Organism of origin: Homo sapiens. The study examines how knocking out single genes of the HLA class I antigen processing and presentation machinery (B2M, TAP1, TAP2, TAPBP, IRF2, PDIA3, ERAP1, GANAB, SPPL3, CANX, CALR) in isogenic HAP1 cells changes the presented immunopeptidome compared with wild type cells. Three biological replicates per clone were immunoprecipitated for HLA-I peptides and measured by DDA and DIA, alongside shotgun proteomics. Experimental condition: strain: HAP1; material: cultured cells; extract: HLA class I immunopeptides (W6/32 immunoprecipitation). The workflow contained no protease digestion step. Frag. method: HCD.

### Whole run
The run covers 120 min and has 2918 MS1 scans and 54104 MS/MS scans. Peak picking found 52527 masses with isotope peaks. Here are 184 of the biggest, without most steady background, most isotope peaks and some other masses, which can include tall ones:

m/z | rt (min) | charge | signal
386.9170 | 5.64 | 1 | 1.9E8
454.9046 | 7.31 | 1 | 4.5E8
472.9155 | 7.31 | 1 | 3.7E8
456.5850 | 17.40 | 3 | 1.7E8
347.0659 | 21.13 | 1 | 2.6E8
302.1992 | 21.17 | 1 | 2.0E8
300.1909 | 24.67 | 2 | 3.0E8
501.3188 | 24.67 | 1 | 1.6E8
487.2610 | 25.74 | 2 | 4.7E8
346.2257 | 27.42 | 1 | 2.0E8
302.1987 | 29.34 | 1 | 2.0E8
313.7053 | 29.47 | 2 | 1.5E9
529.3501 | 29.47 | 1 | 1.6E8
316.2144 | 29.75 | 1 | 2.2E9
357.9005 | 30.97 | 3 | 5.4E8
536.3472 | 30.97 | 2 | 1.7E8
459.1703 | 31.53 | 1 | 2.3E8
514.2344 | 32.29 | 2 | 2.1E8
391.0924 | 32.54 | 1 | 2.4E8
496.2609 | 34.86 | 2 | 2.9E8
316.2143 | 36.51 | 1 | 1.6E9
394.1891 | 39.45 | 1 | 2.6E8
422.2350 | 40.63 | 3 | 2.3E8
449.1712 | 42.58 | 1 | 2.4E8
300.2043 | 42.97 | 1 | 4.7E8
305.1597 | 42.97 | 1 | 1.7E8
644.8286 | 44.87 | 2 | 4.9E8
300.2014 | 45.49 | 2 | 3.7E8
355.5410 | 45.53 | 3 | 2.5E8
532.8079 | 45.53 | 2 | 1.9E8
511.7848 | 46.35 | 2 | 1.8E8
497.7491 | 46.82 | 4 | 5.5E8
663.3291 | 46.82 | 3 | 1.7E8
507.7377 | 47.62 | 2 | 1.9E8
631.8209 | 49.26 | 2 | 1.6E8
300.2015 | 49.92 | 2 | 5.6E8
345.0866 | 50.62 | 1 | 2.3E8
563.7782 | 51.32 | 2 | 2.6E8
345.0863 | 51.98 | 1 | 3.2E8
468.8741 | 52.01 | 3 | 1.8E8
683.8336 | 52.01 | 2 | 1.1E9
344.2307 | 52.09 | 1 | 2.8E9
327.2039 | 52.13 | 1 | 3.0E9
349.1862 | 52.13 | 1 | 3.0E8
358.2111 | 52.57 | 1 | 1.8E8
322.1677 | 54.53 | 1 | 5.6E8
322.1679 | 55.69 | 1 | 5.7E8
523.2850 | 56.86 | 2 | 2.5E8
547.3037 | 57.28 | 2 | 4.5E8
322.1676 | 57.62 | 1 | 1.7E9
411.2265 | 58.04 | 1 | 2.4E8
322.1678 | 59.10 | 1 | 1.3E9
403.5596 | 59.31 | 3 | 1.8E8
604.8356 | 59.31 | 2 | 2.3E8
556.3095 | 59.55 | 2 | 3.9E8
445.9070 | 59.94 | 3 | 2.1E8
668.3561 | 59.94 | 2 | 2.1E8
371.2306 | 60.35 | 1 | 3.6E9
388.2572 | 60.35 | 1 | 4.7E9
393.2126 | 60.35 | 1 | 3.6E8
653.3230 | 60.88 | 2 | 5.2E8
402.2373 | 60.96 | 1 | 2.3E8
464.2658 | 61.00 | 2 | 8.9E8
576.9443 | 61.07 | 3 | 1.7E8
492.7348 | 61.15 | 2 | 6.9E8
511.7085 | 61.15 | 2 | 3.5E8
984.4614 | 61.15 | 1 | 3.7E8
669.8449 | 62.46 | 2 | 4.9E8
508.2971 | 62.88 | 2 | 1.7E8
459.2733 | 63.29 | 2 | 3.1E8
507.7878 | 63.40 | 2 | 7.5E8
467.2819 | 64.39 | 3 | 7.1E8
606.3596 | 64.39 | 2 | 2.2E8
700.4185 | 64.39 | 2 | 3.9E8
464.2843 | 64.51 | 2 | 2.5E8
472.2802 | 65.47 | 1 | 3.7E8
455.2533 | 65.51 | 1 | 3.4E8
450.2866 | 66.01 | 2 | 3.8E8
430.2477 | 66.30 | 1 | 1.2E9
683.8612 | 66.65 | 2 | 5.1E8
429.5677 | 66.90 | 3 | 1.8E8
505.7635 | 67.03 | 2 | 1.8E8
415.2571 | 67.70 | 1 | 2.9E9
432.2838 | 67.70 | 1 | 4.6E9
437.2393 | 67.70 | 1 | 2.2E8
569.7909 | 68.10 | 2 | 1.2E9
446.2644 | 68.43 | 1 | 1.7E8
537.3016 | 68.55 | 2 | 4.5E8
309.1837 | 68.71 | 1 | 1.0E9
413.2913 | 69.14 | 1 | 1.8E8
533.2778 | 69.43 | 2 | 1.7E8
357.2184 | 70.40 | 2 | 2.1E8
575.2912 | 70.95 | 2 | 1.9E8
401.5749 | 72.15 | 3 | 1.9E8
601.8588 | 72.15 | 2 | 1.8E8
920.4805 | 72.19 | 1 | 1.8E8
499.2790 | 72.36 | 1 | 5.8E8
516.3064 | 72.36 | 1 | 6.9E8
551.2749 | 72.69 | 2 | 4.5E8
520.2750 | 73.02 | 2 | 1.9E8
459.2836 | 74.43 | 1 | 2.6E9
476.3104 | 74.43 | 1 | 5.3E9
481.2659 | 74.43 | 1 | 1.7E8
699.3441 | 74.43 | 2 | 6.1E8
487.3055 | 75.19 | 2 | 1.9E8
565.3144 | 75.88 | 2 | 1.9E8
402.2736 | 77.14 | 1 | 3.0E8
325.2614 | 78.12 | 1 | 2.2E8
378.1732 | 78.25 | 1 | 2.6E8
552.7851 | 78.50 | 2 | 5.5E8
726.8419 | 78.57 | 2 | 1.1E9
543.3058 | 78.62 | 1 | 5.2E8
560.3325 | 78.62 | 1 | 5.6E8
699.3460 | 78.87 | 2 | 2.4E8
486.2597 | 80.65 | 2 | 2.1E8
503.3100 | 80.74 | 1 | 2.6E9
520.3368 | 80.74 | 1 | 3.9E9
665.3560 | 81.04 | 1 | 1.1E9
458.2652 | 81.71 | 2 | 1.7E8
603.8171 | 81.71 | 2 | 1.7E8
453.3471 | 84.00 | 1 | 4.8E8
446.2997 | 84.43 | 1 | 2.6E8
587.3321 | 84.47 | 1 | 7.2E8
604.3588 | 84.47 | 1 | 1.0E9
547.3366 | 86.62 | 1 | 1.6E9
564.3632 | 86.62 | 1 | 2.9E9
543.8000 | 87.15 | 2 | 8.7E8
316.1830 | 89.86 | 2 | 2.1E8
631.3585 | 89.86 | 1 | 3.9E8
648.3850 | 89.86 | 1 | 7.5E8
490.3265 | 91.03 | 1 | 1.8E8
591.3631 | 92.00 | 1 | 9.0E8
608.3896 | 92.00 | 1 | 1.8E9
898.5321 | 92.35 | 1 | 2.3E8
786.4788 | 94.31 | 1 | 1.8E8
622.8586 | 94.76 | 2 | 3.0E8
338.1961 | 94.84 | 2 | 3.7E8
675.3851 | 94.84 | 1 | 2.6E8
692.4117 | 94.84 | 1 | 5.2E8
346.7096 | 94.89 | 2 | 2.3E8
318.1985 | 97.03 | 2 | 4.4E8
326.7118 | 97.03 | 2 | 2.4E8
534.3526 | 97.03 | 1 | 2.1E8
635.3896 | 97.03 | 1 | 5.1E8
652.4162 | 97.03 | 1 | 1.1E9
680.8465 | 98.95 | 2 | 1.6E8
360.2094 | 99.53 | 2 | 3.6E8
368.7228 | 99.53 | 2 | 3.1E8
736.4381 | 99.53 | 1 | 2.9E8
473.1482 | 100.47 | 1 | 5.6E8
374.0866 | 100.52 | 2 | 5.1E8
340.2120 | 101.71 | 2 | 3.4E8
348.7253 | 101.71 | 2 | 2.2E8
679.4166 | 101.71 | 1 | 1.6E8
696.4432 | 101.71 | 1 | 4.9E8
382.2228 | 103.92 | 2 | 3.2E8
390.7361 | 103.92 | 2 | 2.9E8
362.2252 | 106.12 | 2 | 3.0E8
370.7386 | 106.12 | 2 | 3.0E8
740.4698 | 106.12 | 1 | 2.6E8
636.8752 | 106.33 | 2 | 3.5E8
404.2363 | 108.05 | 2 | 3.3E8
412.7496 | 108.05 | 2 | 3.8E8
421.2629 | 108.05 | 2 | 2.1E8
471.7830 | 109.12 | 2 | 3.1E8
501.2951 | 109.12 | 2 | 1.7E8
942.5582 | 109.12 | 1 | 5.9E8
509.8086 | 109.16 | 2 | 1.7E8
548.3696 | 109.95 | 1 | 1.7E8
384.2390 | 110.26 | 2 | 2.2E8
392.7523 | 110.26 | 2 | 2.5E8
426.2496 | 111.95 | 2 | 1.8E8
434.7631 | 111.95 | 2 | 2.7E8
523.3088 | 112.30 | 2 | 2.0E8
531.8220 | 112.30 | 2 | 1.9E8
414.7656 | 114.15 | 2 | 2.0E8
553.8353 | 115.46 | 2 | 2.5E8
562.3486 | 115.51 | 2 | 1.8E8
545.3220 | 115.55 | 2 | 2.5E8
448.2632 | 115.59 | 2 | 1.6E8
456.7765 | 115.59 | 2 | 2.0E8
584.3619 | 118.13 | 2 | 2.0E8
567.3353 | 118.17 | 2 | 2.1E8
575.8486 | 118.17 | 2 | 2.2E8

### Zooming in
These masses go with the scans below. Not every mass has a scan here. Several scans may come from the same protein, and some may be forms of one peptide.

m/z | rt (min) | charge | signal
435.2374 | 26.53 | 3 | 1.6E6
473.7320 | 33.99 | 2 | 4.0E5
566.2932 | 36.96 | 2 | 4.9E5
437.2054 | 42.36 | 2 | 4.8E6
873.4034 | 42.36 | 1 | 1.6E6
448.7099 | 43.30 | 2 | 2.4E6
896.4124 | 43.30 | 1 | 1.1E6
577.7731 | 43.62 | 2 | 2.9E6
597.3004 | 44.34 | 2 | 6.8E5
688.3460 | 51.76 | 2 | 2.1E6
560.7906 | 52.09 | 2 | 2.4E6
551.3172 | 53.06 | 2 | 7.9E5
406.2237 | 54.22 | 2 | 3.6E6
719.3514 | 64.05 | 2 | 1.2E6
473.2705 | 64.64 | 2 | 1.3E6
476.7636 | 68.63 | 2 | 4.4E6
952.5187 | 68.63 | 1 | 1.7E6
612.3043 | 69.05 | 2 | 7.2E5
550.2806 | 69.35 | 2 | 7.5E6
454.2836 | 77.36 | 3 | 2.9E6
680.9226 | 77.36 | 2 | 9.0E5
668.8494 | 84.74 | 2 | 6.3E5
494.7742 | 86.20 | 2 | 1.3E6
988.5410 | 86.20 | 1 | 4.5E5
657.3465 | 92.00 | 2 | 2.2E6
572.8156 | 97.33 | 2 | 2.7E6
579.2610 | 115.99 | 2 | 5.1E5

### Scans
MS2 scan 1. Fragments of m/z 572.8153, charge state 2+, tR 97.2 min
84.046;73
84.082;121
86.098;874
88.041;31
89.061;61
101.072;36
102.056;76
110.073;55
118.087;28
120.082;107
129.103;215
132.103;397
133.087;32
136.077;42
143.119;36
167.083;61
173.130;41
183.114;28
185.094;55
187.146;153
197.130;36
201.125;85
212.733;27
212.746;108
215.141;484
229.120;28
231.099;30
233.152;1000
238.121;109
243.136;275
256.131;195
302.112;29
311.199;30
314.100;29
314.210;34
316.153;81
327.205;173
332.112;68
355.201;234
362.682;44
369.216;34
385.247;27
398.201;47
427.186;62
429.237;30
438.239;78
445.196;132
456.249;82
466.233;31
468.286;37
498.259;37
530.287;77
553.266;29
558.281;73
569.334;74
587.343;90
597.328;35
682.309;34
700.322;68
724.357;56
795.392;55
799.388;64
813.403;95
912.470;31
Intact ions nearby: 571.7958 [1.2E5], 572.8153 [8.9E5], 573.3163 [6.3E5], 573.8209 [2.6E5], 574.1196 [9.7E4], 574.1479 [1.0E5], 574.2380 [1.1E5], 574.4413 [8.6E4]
Annotated peaks: [(132.103, "y1 +L"), (233.152, "y2 +T"), (587.343, "y6"), (243.136, "b2 +LE"), (445.196, "b4 +SD"), (558.281, "b5 +L"), (813.403, "b8 +PSA"), (912.470, "b9 +V"), (314.210, "y3-H2O"), (385.247, "y4-H2O"), (569.334, "y6-H2O"), (427.186, "b4-H2O"), (724.357, "b7-H2O"), (795.392, "b8-H2O"), (215.141, "a2"), (530.287, "a5"), (167.083, "int(PS-H2O)"), (173.130, "int(VT-CO)"), (183.114, "int(VT-H2O)"), (185.094, "int(PS)"), (201.125, "int(VT)"), (229.120, "int(DL)"), (238.121, "int(PSA-H2O)"), (256.131, "int(PSA)"), (314.100, "int(ESD-H2O)"), (316.153, "int(SDL)"), (332.112, "int(ESD)"), (355.201, "int(PSAV)"), (369.216, "int(LPSA)"), (456.249, "int(PSAVT)"), (84.046, "imm. E-H2O"), (86.098, "imm. L/I"), (88.041, "imm. D"), (102.056, "imm. E")]
Match: LESDLPSAVTL, near certain, 99%

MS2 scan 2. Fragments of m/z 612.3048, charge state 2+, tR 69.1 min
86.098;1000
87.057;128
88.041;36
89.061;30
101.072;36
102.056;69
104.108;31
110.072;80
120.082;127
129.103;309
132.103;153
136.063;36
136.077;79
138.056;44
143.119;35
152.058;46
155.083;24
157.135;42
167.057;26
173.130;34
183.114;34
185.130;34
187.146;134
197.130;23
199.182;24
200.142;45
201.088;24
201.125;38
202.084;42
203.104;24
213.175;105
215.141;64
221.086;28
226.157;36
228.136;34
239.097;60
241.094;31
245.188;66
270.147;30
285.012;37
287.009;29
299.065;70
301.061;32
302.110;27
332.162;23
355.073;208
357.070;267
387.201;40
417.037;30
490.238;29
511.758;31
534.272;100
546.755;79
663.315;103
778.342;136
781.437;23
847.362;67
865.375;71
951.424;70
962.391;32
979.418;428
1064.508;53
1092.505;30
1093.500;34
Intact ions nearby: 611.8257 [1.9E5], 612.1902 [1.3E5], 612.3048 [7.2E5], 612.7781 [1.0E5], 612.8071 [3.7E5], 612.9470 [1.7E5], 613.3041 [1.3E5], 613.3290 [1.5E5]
Annotated peaks: [(132.103, "y1 +I"), (245.188, "y2 +L"), (387.201, "b3 +RET"), (534.272, "b4 +F"), (663.315, "b5 +E"), (332.162, "b5++"), (778.342, "b6 +D"), (865.375, "b7 +S"), (979.418, "b8 +N"), (1092.505, "b9 +L"), (546.755, "b9++"), (847.362, "b7-H2O"), (962.391, "b8-NH3"), (951.424, "a8"), (1064.508, "a9"), (200.142, "int(NL-CO)"), (202.084, "int(SN)"), (228.136, "int(NL)"), (86.098, "imm. L/I"), (87.057, "imm. N"), (88.041, "imm. D"), (102.056, "imm. E"), (120.082, "imm. F"), (1093.500, "b9 isotope")]
Match: RETFEDSNLI, near certain, 99%

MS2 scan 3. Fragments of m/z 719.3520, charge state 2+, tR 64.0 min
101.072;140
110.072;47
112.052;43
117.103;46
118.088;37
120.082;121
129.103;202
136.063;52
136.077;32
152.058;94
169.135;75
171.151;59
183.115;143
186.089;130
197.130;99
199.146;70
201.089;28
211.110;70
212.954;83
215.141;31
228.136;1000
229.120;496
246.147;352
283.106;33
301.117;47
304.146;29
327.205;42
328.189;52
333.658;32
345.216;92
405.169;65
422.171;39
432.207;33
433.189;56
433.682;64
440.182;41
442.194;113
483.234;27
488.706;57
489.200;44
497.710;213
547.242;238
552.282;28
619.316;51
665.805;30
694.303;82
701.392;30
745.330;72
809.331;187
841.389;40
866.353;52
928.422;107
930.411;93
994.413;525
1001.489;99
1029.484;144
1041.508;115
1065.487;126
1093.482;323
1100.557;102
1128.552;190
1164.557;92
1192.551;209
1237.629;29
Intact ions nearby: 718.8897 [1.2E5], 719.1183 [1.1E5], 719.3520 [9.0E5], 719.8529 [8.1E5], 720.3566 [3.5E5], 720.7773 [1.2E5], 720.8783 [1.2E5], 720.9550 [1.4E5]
Annotated peaks: [(118.088, "y1 +V"), (246.147, "y2 +Q"), (345.216, "y3 +V"), (304.146, "b2 +RM[+15.9949]"), (432.207, "b3 +Q"), (694.303, "b5 +DF"), (809.331, "b6 +D"), (405.169, "b6++"), (866.353, "b7 +G"), (433.682, "b7++"), (994.413, "b8 +Q"), (497.710, "b8++"), (1093.482, "b9 +V"), (1192.551, "b10 +V"), (228.136, "y2-H2O"), (229.120, "y2-NH3"), (327.205, "y3-H2O"), (328.189, "y3-NH3"), (483.234, "b4-CH4SO"), (745.330, "b6-CH4SO"), (930.411, "b8-CH4SO"), (488.706, "b8-H2O++"), (489.200, "b8-NH3++"), (1029.484, "b9-CH4SO"), (1128.552, "b10-CH4SO"), (1065.487, "a9"), (1164.557, "a10"), (171.151, "int(VV-CO)"), (186.089, "int(GQ)"), (199.146, "int(VV)"), (301.117, "int(DGQ)"), (101.072, "imm. Q"), (120.082, "imm. F")]
Match: RM[+15.9949]QDFDGQVVQV, near certain, 99%

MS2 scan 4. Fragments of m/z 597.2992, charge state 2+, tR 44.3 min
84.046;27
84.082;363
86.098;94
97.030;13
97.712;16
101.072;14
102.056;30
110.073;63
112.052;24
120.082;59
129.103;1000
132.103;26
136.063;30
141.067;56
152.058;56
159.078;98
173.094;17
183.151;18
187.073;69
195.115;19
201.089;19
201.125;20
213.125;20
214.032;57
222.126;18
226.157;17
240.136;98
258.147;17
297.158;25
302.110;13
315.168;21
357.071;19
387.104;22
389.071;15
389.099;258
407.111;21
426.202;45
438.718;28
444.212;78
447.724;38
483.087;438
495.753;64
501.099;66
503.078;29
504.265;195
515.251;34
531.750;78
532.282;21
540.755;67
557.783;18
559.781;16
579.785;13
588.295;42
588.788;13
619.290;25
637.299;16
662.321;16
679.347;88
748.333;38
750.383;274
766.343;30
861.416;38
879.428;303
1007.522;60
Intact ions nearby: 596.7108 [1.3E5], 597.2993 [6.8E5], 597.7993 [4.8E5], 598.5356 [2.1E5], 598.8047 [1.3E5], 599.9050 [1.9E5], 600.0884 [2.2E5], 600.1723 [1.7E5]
Annotated peaks: [(132.103, "y1 +L"), (532.282, "y4 +RED"), (679.347, "y5 +F"), (750.383, "y6 +A"), (879.428, "y7 +E"), (1007.522, "y8 +K"), (504.265, "y8++"), (187.073, "b2 +GE"), (315.168, "b3 +K"), (444.212, "b4 +E"), (515.251, "b5 +A"), (662.321, "b6 +F"), (531.750, "b9++ +RED"), (861.416, "y7-H2O"), (495.753, "y8-NH3++"), (559.781, "y9-H2O++"), (297.158, "b3-H2O"), (426.202, "b4-H2O"), (159.078, "a2"), (588.295, "precursor-H2O++"), (588.788, "precursor-NH3++"), (84.046, "imm. E-H2O"), (84.082, "imm. K-NH3"), (86.098, "imm. L/I"), (102.056, "imm. E"), (120.082, "imm. F")]
Match: GEKEAFREDL, near certain, 99%

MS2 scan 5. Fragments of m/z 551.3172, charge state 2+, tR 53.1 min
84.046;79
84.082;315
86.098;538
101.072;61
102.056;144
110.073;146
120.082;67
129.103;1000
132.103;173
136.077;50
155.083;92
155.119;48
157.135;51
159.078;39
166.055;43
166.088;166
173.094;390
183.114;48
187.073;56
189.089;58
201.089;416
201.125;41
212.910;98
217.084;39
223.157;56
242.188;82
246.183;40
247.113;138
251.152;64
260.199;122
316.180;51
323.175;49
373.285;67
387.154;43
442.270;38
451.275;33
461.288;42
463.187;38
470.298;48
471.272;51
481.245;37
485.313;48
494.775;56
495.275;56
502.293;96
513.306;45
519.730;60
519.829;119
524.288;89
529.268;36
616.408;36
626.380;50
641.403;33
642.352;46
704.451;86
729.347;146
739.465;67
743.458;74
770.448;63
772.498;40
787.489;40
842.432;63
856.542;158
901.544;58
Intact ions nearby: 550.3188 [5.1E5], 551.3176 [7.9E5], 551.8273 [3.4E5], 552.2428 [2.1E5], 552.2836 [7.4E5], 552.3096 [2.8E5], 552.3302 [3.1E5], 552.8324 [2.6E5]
Annotated peaks: [(132.103, "y1 +I"), (260.199, "y2 +K"), (373.285, "y3 +L"), (616.408, "y5 +KD"), (772.498, "y7 +GV"), (901.544, "y8 +E"), (451.275, "y8++"), (201.089, "b2 +AE"), (387.154, "b4 +EG"), (729.347, "b7 +VKD"), (842.432, "b8 +L"), (242.188, "y2-H2O"), (470.298, "y4-H2O"), (442.270, "y8-H2O++"), (173.094, "a2"), (485.313, "int(KDLK)"), (84.046, "imm. E-H2O"), (84.082, "imm. K-NH3"), (86.098, "imm. L/I"), (102.056, "imm. E")]
Match: AEEGVKDLKI, near certain, 99%

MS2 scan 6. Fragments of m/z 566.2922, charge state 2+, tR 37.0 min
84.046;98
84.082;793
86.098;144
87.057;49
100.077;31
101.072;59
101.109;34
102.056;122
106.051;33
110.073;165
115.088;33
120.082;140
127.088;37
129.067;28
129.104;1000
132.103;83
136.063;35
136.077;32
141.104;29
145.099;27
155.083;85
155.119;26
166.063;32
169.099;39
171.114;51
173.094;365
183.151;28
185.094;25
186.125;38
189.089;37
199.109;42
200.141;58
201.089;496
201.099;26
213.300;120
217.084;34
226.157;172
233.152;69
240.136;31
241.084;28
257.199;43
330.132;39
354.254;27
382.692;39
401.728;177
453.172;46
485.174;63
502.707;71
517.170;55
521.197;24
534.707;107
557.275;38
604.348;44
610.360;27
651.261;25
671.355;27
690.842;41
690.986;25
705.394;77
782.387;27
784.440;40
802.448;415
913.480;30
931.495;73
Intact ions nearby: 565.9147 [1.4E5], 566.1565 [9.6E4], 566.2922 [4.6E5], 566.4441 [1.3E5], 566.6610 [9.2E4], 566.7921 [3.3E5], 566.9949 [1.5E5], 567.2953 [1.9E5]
Annotated peaks: [(132.103, "y1 +L"), (233.152, "y2 +T"), (604.348, "y5 +NRT"), (705.394, "y6 +T"), (802.448, "y7 +P"), (401.728, "y7++"), (931.495, "y8 +E"), (201.089, "b2 +AE"), (330.132, "b3 +E"), (784.440, "y7-H2O"), (913.480, "y8-H2O"), (173.094, "a2"), (671.355, "int(PTNRTT)"), (84.046, "imm. E-H2O"), (86.098, "imm. L/I"), (87.057, "imm. N"), (102.056, "imm. E")]
Match: AEEPTNRTTL, near certain, 99%

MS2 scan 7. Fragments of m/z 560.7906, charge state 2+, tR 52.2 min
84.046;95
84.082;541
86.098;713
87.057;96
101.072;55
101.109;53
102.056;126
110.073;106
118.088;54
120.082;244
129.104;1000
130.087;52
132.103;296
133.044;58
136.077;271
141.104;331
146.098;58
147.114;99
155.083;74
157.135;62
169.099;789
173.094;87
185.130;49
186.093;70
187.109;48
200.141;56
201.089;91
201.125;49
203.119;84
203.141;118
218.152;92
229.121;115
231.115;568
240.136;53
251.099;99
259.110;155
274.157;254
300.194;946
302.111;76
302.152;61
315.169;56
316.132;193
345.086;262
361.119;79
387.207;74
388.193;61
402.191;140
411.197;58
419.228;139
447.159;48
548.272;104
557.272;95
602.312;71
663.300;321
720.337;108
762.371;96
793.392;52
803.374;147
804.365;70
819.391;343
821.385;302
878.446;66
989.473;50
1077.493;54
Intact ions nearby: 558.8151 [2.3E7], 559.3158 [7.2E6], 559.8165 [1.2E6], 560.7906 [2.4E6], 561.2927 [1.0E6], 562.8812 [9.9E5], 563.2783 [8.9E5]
Annotated peaks: [(132.103, "y1 +L"), (203.141, "y2 +A"), (300.194, "y3 +P"), (557.272, "b6"), (720.337, "b7 +Y"), (821.385, "b8 +T"), (411.197, "b8++"), (989.473, "b10 +PA"), (185.130, "y2-H2O"), (240.136, "b2-H2O"), (803.374, "b8-H2O"), (804.365, "b8-NH3"), (402.191, "b8-H2O++"), (101.109, "a1"), (793.392, "a8"), (186.093, "int(AGG)"), (84.046, "imm. E-H2O"), (84.082, "imm. K-NH3"), (86.098, "imm. L/I"), (87.057, "imm. N"), (102.056, "imm. E"), (136.077, "imm. Y")]
Match: KEAGGNYTPAL, near certain, 99%

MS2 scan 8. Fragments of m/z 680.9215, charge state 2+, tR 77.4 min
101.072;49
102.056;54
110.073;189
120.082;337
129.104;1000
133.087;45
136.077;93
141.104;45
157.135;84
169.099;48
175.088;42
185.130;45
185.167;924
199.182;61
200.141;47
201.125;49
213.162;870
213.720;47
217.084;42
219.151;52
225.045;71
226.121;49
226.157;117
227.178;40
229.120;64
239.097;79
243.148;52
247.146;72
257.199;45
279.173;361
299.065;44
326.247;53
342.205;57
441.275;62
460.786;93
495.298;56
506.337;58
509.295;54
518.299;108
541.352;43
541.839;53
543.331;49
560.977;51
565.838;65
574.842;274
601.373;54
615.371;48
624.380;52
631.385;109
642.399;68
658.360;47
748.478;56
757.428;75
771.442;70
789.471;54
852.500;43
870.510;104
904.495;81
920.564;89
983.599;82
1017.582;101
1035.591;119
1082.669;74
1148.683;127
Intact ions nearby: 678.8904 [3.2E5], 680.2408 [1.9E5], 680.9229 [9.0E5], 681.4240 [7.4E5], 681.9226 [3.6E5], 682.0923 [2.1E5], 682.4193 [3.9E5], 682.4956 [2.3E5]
Annotated peaks: [(279.173, "y2 +FL"), (506.337, "y4 +KV"), (748.478, "y6 +NK"), (920.564, "y8 +TA"), (460.786, "y8++"), (1035.591, "y9 +D"), (518.299, "y9++"), (1148.683, "y10 +L"), (574.842, "y10++"), (631.385, "y11++ +L"), (213.162, "b2 +VL"), (326.247, "b3 +L"), (441.275, "b4 +D"), (983.599, "b9"), (1082.669, "b10 +V"), (541.839, "b10++"), (615.371, "b11++ +F"), (1017.582, "y9-H2O"), (509.295, "y9-H2O++"), (565.838, "y10-H2O++"), (185.167, "a2"), (199.182, "int(LL-CO)"), (201.125, "int(LD-CO)"), (217.084, "int(DT)"), (219.151, "int(VF-CO)"), (227.178, "int(LL)"), (229.120, "int(LD)"), (243.148, "int(NK)"), (247.146, "int(VF)"), (257.199, "int(KK)"), (342.205, "int(LLD)"), (120.082, "imm. F")]
Match: VLLDTANKKVFL, near certain, 99%

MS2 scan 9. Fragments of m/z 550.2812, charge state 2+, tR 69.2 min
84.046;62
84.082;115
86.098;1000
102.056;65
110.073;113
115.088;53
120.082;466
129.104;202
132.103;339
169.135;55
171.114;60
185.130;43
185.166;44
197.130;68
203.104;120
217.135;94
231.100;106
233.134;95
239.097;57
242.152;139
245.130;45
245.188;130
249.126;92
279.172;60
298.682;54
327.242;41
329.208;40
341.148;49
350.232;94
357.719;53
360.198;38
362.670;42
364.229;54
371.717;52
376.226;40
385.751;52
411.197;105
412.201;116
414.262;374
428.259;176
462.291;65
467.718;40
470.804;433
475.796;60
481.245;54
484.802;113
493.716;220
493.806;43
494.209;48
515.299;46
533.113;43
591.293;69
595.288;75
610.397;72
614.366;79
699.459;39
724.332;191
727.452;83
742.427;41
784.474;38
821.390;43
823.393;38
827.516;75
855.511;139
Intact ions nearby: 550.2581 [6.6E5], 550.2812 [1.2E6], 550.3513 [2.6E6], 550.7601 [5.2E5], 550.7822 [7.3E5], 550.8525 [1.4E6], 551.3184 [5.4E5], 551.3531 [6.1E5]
Annotated peaks: [(132.103, "y1 +L"), (279.172, "y2 +F"), (376.226, "y3 +P"), (231.100, "b2 +TE"), (481.245, "b4 +IH"), (595.288, "b5 +N"), (724.332, "b6 +E"), (362.670, "b6++"), (821.390, "b7 +P"), (411.197, "b7++"), (203.104, "a2"), (341.148, "int(NEP)"), (84.046, "imm. E-H2O"), (86.098, "imm. L/I"), (102.056, "imm. E"), (110.073, "imm. H"), (120.082, "imm. F")]
Match: TEIHNEPFL, near certain, 99%

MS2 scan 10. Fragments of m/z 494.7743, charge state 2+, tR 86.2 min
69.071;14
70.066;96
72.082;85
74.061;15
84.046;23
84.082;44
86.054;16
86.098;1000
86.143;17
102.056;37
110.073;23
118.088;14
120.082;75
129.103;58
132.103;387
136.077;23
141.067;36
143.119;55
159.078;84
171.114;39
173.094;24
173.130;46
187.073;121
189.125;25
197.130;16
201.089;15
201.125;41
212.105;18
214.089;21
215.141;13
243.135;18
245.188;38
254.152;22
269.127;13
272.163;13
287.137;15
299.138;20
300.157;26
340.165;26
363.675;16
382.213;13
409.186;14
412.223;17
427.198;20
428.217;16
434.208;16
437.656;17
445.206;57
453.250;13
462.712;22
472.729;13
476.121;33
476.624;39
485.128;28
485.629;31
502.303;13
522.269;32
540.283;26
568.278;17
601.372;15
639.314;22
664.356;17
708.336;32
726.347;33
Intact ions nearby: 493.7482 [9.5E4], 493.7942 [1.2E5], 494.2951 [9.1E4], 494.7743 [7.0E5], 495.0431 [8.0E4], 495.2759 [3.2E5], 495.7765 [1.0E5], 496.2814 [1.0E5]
Annotated peaks: [(132.103, "y1 +L"), (245.188, "y2 +I"), (187.073, "b2 +GE"), (300.157, "b3 +L"), (428.217, "b5 +GA"), (568.278, "b7-H2O"), (639.314, "b8-H2O"), (726.347, "b9-H2O"), (159.078, "a2"), (272.163, "a3"), (143.119, "int(LG-CO)"), (171.114, "int(LG)"), (173.094, "int(TA)"), (173.130, "int(SI-CO)"), (201.125, "int(SI)"), (215.141, "int(EL-CO)"), (243.135, "int(EL)"), (287.137, "int(GAGT)"), (74.061, "imm. T"), (84.046, "imm. E-H2O"), (86.098, "imm. L/I"), (102.056, "imm. E")]
Match: GELGAGTASIL, near certain, 99%

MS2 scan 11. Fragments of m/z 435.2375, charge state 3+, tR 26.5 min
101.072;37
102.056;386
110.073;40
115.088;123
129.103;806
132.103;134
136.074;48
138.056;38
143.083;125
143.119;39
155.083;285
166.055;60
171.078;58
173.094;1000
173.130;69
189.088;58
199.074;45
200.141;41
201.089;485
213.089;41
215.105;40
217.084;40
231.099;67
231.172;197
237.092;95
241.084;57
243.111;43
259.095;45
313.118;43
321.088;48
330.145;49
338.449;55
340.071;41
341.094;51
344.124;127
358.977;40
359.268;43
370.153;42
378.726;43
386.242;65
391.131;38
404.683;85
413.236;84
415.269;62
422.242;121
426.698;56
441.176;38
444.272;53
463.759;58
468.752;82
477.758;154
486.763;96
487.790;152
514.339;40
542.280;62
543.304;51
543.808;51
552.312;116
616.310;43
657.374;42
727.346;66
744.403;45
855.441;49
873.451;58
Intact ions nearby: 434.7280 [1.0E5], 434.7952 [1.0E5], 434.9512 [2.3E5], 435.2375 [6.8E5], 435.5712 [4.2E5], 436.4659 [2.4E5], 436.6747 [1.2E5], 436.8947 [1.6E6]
Annotated peaks: [(132.103, "y1 +L"), (231.172, "y2 +V"), (359.268, "y3 +K"), (444.272, "y9++"), (487.790, "y10++ +S"), (552.312, "y11++ +E"), (201.089, "b2 +AE"), (543.304, "y11-H2O++"), (173.094, "a2"), (243.111, "int(GGQ)"), (330.145, "int(SGGQ)"), (386.242, "int(SAKV)"), (415.269, "int(KSAK)"), (101.072, "imm. Q"), (102.056, "imm. E"), (543.808, "y11-H2O++ isotope")]
Match: AEESGGQKSAKVL, near certain, 99%

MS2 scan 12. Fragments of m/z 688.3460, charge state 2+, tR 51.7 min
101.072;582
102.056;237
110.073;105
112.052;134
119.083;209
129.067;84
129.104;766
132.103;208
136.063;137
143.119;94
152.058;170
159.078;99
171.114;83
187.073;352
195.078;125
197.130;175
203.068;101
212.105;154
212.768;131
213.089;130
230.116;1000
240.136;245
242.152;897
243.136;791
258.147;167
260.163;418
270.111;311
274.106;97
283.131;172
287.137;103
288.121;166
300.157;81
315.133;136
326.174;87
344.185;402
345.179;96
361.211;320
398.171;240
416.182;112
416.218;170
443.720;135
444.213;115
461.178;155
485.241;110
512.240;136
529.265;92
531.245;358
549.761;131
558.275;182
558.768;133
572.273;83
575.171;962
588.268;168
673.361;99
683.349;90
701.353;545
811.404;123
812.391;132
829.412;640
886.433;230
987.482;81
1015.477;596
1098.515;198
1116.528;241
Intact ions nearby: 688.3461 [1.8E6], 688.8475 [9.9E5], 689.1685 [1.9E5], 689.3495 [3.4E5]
Annotated peaks: [(132.103, "y1 +L"), (260.163, "y2 +Q"), (361.211, "y3 +T"), (258.147, "b2 +KE"), (345.179, "b3 +S"), (416.218, "b4 +A"), (531.245, "b5 +D"), (588.268, "b6 +G"), (701.353, "b7 +L"), (829.412, "b8 +Q"), (886.433, "b9 +G"), (443.720, "b9++"), (1015.477, "b10 +E"), (1116.528, "b11 +T"), (558.768, "b11++"), (242.152, "y2-H2O"), (243.136, "y2-NH3"), (344.185, "y3-NH3"), (529.265, "y5-H2O"), (240.136, "b2-H2O"), (811.404, "b8-H2O"), (812.391, "b8-NH3"), (1098.515, "b11-H2O"), (549.761, "b11-H2O++"), (673.361, "a7"), (987.482, "a10"), (143.119, "int(GL-CO)"), (159.078, "int(SA)"), (171.114, "int(GL)"), (187.073, "int(AD)"), (212.105, "int(TQ-H2O)"), (230.116, "int(TQ)"), (270.111, "int(ESA-H2O)"), (274.106, "int(SAD)"), (288.121, "int(ESA)"), (315.133, "int(QGE)"), (416.182, "int(QGET)"), (101.072, "imm. Q"), (102.056, "imm. E")]
Match: KESADGLQGETQL, near certain, 99%

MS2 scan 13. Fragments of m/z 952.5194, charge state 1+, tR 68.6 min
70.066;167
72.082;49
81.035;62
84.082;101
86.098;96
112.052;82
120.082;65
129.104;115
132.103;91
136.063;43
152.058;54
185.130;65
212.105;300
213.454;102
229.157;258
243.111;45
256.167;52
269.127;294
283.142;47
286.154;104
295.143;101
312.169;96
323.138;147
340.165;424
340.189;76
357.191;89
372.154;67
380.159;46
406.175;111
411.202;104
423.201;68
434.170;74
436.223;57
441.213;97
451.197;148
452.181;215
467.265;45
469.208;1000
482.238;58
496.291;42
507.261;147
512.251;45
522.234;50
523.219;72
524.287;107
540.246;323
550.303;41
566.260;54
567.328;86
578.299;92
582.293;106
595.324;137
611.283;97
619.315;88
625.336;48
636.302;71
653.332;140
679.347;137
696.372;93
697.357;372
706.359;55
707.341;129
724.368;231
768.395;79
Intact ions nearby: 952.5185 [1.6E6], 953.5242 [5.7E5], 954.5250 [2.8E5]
Annotated peaks: [(132.103, "y1 +L"), (229.157, "y2 +P"), (697.357, "y7"), (768.395, "y8 +A"), (185.130, "b2 +LA"), (256.167, "b3 +A"), (467.265, "b5 +PN"), (524.287, "b6 +G"), (595.324, "b7 +A"), (724.368, "b8 +E"), (340.189, "y3-H2O"), (582.293, "y6-H2O"), (679.347, "y7-H2O"), (507.261, "b6-NH3"), (578.299, "b7-NH3"), (706.359, "b8-H2O"), (707.341, "b8-NH3"), (496.291, "a6"), (567.328, "a7"), (696.372, "a8"), (243.111, "int(NGA)"), (269.127, "int(PNG)"), (283.142, "int(APN)"), (340.165, "int(APNG)"), (372.154, "int(NGAE)"), (469.208, "int(PNGAE)"), (566.260, "int(PNGAEP)"), (70.066, "imm. P"), (86.098, "imm. L/I")]
Match: LAAPNGAEPL, near certain, 99%

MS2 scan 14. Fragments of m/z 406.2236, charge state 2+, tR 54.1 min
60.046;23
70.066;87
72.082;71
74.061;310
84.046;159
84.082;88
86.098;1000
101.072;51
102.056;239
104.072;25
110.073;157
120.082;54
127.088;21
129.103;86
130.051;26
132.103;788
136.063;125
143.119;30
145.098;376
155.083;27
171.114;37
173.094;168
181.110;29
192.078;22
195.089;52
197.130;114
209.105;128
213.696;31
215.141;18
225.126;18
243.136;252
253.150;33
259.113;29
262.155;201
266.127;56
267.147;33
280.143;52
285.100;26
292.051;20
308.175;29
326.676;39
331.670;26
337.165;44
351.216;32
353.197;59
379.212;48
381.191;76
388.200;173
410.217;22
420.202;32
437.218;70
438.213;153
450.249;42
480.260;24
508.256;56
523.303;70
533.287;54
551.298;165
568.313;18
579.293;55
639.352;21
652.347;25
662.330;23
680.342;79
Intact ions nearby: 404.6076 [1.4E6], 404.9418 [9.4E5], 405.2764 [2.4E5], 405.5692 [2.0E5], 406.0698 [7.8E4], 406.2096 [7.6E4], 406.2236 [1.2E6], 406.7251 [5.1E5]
Annotated peaks: [(132.103, "y1 +L"), (568.313, "y5"), (639.352, "y6 +A"), (173.094, "b2 +TA"), (381.191, "b4 +AH"), (438.213, "b5 +G"), (551.298, "b6 +L"), (680.342, "b7 +E"), (243.136, "y2-H2O"), (155.083, "b2-H2O"), (420.202, "b5-H2O"), (533.287, "b6-H2O"), (267.147, "b6-H2O++"), (662.330, "b7-H2O"), (331.670, "b7-H2O++"), (74.061, "a1"), (145.098, "a2"), (353.197, "a4"), (410.217, "a5"), (523.303, "a6"), (652.347, "a7"), (143.119, "int(GL-CO)"), (171.114, "int(GL)"), (181.110, "int(AH-CO)"), (195.089, "int(HG)"), (209.105, "int(AH)"), (266.127, "int(AHG)"), (280.143, "int(AAH)"), (308.175, "int(HGL)"), (337.165, "int(AAHG)"), (379.212, "int(AHGL)"), (437.218, "int(HGLE)"), (84.046, "imm. E-H2O"), (86.098, "imm. L/I"), (102.056, "imm. E"), (110.073, "imm. H")]
Match: TAAHGLEL, near certain, 98%

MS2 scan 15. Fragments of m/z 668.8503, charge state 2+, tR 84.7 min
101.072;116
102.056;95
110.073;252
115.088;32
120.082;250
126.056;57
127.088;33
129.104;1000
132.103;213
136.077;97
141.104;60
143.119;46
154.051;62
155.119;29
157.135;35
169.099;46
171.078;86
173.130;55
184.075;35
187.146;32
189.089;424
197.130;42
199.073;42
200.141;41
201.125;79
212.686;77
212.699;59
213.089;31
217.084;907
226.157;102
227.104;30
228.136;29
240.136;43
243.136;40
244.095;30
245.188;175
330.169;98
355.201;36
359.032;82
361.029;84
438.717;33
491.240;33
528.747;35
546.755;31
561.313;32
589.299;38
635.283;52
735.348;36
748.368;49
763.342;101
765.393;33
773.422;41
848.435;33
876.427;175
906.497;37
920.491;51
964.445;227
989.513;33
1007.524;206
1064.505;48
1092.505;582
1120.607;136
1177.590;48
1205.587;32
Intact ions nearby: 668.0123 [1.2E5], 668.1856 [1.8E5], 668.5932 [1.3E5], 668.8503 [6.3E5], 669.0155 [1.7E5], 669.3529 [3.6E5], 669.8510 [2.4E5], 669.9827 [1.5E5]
Annotated peaks: [(132.103, "y1 +L"), (245.188, "y2 +I"), (773.422, "y6"), (920.491, "y7 +F"), (1007.524, "y8 +S"), (1120.607, "y9 +L"), (217.084, "b2 +SE"), (330.169, "b3 +L"), (964.445, "b8"), (1092.505, "b9 +Q"), (546.755, "b9++"), (1205.587, "b10 +I"), (989.513, "y8-H2O"), (199.073, "b2-H2O"), (189.089, "a2"), (1064.505, "a9"), (1177.590, "a10"), (173.130, "int(LS-CO)"), (201.125, "int(LS)"), (243.136, "int(EL)"), (244.095, "int(DQ)"), (101.072, "imm. Q"), (102.056, "imm. E"), (120.082, "imm. F")]
Match: SELSFREDQIL, near certain, 99%

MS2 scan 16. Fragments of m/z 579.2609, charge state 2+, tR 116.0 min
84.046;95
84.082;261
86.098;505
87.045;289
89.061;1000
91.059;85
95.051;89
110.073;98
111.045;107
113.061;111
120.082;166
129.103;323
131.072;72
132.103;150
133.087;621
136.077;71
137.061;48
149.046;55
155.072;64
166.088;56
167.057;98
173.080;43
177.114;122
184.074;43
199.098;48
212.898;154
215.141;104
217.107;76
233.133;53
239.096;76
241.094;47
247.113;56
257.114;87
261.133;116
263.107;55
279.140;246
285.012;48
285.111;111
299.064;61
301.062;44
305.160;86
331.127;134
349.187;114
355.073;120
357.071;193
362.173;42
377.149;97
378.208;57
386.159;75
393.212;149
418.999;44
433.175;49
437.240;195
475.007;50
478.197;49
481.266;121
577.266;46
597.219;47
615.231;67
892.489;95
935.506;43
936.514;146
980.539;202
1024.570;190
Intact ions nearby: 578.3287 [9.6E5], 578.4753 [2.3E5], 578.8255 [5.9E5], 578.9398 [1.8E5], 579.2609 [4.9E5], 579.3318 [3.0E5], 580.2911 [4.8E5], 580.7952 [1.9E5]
Annotated peaks: -
Match: unassigned

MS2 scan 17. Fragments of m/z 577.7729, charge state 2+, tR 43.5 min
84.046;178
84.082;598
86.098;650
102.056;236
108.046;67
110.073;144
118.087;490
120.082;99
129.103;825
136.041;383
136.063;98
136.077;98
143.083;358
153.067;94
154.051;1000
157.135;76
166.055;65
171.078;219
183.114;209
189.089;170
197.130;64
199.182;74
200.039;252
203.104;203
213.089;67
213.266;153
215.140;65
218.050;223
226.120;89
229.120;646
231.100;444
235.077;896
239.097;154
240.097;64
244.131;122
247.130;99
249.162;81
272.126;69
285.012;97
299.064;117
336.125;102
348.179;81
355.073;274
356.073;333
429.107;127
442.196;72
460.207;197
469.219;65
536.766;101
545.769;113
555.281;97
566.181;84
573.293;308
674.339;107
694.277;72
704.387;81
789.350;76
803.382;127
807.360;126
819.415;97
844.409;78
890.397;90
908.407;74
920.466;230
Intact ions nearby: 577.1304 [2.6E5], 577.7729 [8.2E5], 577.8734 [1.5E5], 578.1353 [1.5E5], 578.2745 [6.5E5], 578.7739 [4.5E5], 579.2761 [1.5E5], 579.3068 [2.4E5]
Annotated peaks: [(118.087, "y1 +V"), (247.130, "y2 +E"), (348.179, "y3 +T"), (704.387, "y6 +DKI"), (819.415, "y7 +D"), (920.466, "y8 +T"), (235.077, "b2 +SM[+15.9949]"), (336.125, "b3 +T"), (566.181, "b5 +DD"), (694.277, "b6 +K"), (807.360, "b7 +I"), (908.407, "b8 +T"), (229.120, "y2-H2O"), (171.078, "b2-CH4SO"), (272.126, "b3-CH4SO"), (789.350, "b7-H2O"), (844.409, "b8-CH4SO"), (890.397, "b8-H2O"), (545.769, "precursor-CH4SO++"), (460.207, "int(TDDK)"), (84.046, "imm. E-H2O"), (84.082, "imm. K-NH3"), (86.098, "imm. L/I"), (102.056, "imm. E")]
Match: SM[+15.9949]TDDKITEV, near certain, 99%

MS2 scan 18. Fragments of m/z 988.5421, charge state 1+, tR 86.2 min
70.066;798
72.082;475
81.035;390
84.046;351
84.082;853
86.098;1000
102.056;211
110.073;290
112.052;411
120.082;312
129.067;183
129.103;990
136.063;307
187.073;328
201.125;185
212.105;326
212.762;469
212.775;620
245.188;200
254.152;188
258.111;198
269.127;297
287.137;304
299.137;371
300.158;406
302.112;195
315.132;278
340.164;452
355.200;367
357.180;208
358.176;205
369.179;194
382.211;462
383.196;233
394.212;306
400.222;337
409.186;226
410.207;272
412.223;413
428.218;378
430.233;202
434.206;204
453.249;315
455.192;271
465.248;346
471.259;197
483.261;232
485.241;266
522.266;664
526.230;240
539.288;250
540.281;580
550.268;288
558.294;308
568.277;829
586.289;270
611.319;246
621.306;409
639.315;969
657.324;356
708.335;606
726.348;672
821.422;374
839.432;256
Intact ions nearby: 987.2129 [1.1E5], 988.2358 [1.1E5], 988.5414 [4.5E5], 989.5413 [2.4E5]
Same neutral mass as scan 10, in a different charge state and at about the same time. The peaks in common include that scan's b2, b3, b5 and y2.
Annotated peaks: [(245.188, "y2 +IL"), (187.073, "b2 +GE"), (300.158, "b3 +L"), (357.180, "b4 +G"), (428.218, "b5 +A"), (485.241, "b6 +G"), (586.289, "b7 +T"), (657.324, "b8 +A"), (410.207, "b5-H2O"), (568.277, "b7-H2O"), (639.315, "b8-H2O"), (726.348, "b9-H2O"), (839.432, "b10-H2O"), (400.222, "a5"), (558.294, "a7"), (287.137, "int(GAGT)"), (84.046, "imm. E-H2O"), (86.098, "imm. L/I"), (102.056, "imm. E")]
Match: GELGAGTASIL, near certain, 99%

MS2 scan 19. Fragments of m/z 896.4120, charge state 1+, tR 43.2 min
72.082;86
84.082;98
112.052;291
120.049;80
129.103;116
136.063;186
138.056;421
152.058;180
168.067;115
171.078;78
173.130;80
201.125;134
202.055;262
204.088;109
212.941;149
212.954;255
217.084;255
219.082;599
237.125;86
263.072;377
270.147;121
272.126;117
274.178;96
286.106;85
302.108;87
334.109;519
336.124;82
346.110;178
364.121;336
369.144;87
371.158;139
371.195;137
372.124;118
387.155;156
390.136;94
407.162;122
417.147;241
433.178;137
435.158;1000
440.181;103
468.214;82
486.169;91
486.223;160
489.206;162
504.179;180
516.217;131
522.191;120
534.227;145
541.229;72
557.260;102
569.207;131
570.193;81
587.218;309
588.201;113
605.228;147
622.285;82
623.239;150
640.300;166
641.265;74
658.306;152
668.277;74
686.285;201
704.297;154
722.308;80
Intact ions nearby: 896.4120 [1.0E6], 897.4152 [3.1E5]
Annotated peaks: [(274.178, "y3 +VGV"), (219.082, "b2 +AM[+15.9949]"), (334.109, "b3 +D"), (435.158, "b4 +T"), (522.191, "b5 +S"), (623.239, "b6 +T"), (722.308, "b7 +V"), (371.158, "b4-CH4SO"), (417.147, "b4-H2O"), (504.179, "b5-H2O"), (605.228, "b6-H2O"), (658.306, "b7-CH4SO"), (704.297, "b7-H2O"), (407.162, "a4"), (346.110, "int(M[+15.9949]DT-H2O)"), (364.121, "int(M[+15.9949]DT)"), (72.082, "imm. V")]
Match: AM[+15.9949]DTSTVGV, near certain, 99%

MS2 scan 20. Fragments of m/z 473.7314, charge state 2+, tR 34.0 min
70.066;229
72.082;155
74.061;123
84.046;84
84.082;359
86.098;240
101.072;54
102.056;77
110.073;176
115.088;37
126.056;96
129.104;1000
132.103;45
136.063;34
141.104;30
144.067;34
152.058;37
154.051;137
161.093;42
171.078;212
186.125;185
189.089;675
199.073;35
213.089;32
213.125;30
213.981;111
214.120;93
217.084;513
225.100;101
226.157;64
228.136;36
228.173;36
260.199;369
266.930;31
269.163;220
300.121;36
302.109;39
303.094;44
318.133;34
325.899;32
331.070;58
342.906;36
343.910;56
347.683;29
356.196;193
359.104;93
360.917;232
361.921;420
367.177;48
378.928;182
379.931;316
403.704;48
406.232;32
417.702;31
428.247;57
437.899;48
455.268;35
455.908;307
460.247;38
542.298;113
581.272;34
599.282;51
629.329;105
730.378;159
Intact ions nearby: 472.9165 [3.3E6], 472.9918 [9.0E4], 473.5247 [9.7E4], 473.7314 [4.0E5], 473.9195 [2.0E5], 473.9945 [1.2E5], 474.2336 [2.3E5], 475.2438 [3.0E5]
Annotated peaks: [(132.103, "y1 +I"), (269.163, "y2 +H"), (356.196, "y3 +S"), (455.268, "y4 +V"), (228.136, "y4++"), (542.298, "y5 +S"), (629.329, "y6 +S"), (730.378, "y7 +T"), (217.084, "b2 +SE"), (318.133, "b3 +T"), (199.073, "b2-H2O"), (300.121, "b3-H2O"), (189.089, "a2"), (72.082, "imm. V"), (74.061, "imm. T"), (84.046, "imm. E-H2O"), (86.098, "imm. L/I"), (102.056, "imm. E"), (110.073, "imm. H")]
Match: SETSSVSHI, near certain, 99%

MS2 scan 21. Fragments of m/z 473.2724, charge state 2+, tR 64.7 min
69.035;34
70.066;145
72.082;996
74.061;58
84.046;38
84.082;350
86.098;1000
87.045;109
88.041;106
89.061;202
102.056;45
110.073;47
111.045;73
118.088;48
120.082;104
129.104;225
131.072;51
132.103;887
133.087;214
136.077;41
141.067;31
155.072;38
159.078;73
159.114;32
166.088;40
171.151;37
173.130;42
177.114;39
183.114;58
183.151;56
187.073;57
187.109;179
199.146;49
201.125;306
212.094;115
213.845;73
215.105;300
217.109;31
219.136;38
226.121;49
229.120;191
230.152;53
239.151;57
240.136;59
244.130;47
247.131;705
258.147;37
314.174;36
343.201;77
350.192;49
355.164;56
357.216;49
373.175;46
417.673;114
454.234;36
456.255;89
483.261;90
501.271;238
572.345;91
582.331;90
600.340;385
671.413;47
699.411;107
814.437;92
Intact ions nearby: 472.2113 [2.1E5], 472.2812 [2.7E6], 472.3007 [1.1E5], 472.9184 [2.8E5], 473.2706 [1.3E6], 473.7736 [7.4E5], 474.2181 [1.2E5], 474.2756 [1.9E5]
Annotated peaks: [(132.103, "y1 +L"), (247.131, "y2 +D"), (258.147, "b2 +KE"), (501.271, "b5 +GSV"), (600.340, "b6 +V"), (699.411, "b7 +V"), (814.437, "b8 +D"), (229.120, "y2-H2O"), (240.136, "b2-H2O"), (483.261, "b5-H2O"), (582.331, "b6-H2O"), (230.152, "a2"), (572.345, "a6"), (671.413, "a7"), (159.078, "int(EG-CO)"), (159.114, "int(SV-CO)"), (171.151, "int(VV-CO)"), (187.073, "int(EG)"), (187.109, "int(SV)"), (199.146, "int(VV)"), (215.105, "int(VD)"), (226.121, "int(GSV-H2O)"), (244.130, "int(GSV)"), (314.174, "int(VVD)"), (343.201, "int(GSVV)"), (373.175, "int(EGSV)"), (72.082, "imm. V"), (84.046, "imm. E-H2O"), (84.082, "imm. K-NH3"), (86.098, "imm. L/I"), (88.041, "imm. D"), (102.056, "imm. E")]
Match: KEGSVVVDL, near certain, 99%

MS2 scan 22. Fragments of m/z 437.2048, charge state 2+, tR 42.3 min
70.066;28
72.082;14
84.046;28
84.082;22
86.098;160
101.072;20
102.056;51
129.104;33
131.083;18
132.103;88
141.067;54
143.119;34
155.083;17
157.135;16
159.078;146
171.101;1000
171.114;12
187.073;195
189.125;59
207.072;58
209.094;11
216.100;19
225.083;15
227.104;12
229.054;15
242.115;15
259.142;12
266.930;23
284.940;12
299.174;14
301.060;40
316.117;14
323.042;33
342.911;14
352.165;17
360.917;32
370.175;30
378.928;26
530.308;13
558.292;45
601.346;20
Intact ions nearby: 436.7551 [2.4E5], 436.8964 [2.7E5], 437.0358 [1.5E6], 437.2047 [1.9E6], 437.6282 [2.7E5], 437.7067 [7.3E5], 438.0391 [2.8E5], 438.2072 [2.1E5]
Annotated peaks: [(132.103, "y1 +L"), (189.125, "y2 +G"), (558.292, "y6"), (187.073, "b2 +GE"), (316.117, "b3 +E"), (171.114, "y2-H2O"), (299.174, "y3-H2O"), (159.078, "a2"), (242.115, "int(PGS)"), (370.175, "int(PGSQ)"), (70.066, "imm. P"), (84.046, "imm. E-H2O"), (86.098, "imm. L/I"), (101.072, "imm. Q"), (102.056, "imm. E")]
Match: GEEPGSQGL, near certain, 99%

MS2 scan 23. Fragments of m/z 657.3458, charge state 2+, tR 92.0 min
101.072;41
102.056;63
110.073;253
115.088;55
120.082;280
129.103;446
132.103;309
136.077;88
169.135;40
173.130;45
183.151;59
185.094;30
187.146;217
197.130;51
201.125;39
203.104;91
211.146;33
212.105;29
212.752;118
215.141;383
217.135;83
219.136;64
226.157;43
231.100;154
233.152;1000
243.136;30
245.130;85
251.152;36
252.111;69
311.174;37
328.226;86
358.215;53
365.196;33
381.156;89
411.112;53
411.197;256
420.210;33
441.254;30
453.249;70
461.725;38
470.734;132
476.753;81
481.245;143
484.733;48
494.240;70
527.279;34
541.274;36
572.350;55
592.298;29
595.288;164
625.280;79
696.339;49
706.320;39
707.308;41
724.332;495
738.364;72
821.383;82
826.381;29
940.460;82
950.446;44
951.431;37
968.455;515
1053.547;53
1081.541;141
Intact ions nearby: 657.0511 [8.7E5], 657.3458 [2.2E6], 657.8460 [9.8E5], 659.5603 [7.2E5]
Relative to scan 9, this peptide measures about 214.13 Da heavier. The peaks in common include that scan's b2, b4, b5, b6, b7, b7++ and y1.
Annotated peaks: [(132.103, "y1 +L"), (233.152, "y2 +T"), (231.100, "b2 +TE"), (481.245, "b4 +IH"), (595.288, "b5 +N"), (724.332, "b6 +E"), (821.383, "b7 +P"), (411.197, "b7++"), (968.455, "b8 +F"), (484.733, "b8++"), (1081.541, "b9 +L"), (541.274, "b9++"), (215.141, "y2-H2O"), (328.226, "y3-H2O"), (572.350, "y5-H2O"), (476.753, "y8-H2O++"), (706.320, "b6-H2O"), (707.308, "b6-NH3"), (950.446, "b8-H2O"), (951.431, "b8-NH3"), (203.104, "a2"), (453.249, "a4"), (696.339, "a6"), (940.460, "a8"), (1053.547, "a9"), (217.135, "int(PF-CO)"), (243.136, "int(EI)"), (245.130, "int(PF)"), (251.152, "int(IH)"), (252.111, "int(HN)"), (358.215, "int(PFL)"), (365.196, "int(IHN)"), (381.156, "int(HNE)"), (494.240, "int(EIHN)"), (102.056, "imm. E"), (110.073, "imm. H"), (120.082, "imm. F")]
Match: TEIHNEPFLTL, near certain, 99%

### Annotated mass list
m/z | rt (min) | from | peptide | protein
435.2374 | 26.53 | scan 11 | AEESGGQKSAKVL | MKI67
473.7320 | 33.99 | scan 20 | SETSSVSHI | PDXDC1
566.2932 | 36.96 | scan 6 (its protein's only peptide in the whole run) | AEEPTNRTTL | PHACTR2 (rests on one peptide)
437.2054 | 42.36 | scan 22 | GEEPGSQGL | PPM1G
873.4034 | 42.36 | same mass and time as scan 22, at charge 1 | GEEPGSQGL | PPM1G
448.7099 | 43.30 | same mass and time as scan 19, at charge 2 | AM[+15.9949]DTSTVGV | SEC31A
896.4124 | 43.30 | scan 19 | AM[+15.9949]DTSTVGV | SEC31A
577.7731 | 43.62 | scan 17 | SM[+15.9949]TDDKITEV | MKI67
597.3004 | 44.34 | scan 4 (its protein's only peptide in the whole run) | GEKEAFREDL | PARP2 (rests on one peptide)
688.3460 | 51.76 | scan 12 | KESADGLQGETQL | MKI67
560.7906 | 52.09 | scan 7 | KEAGGNYTPAL | SIN3A
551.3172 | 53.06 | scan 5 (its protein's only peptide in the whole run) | AEEGVKDLKI | EIF2S2 (rests on one peptide)
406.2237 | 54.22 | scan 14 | TAAHGLEL | ASNS
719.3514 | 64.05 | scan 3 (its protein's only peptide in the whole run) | RM[+15.9949]QDFDGQVVQV | RCC1L (rests on one peptide)
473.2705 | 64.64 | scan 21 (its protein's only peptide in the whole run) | KEGSVVVDL | NNT (rests on one peptide)
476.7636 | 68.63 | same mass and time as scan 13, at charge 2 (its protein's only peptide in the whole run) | LAAPNGAEPL | CHST14 (rests on one peptide)
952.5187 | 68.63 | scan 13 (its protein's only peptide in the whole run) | LAAPNGAEPL | CHST14 (rests on one peptide)
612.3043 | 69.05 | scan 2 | RETFEDSNLI | ASNS
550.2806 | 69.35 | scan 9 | TEIHNEPFL | MKI67
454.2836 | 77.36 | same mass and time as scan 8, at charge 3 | VLLDTANKKVFL | ASNS
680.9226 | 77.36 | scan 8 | VLLDTANKKVFL | ASNS
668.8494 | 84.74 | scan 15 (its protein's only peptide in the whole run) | SELSFREDQIL | LHX4 (rests on one peptide)
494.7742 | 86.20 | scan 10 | GELGAGTASIL | NEURL4
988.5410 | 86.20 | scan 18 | GELGAGTASIL | NEURL4
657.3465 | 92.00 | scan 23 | TEIHNEPFLTL | MKI67
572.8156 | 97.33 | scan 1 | LESDLPSAVTL | NGDN
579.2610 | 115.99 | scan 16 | not assigned | -

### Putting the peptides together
- Scans 2, 8 and 14: 3 peptides of Asparagine synthetase [glutamine-hydrolyzing] (ASNS, P08243). These scans cover residues 124-135, 409-416 and 449-458 of its 561 residues.
- Scans 9, 11, 12, 17 and 23: 5 peptides of Proliferation marker protein Ki-67 (MKI67, P46013). These scans cover residues 274-286, 437-447, 1970-1979 and 3170-3182 of its 3256 residues.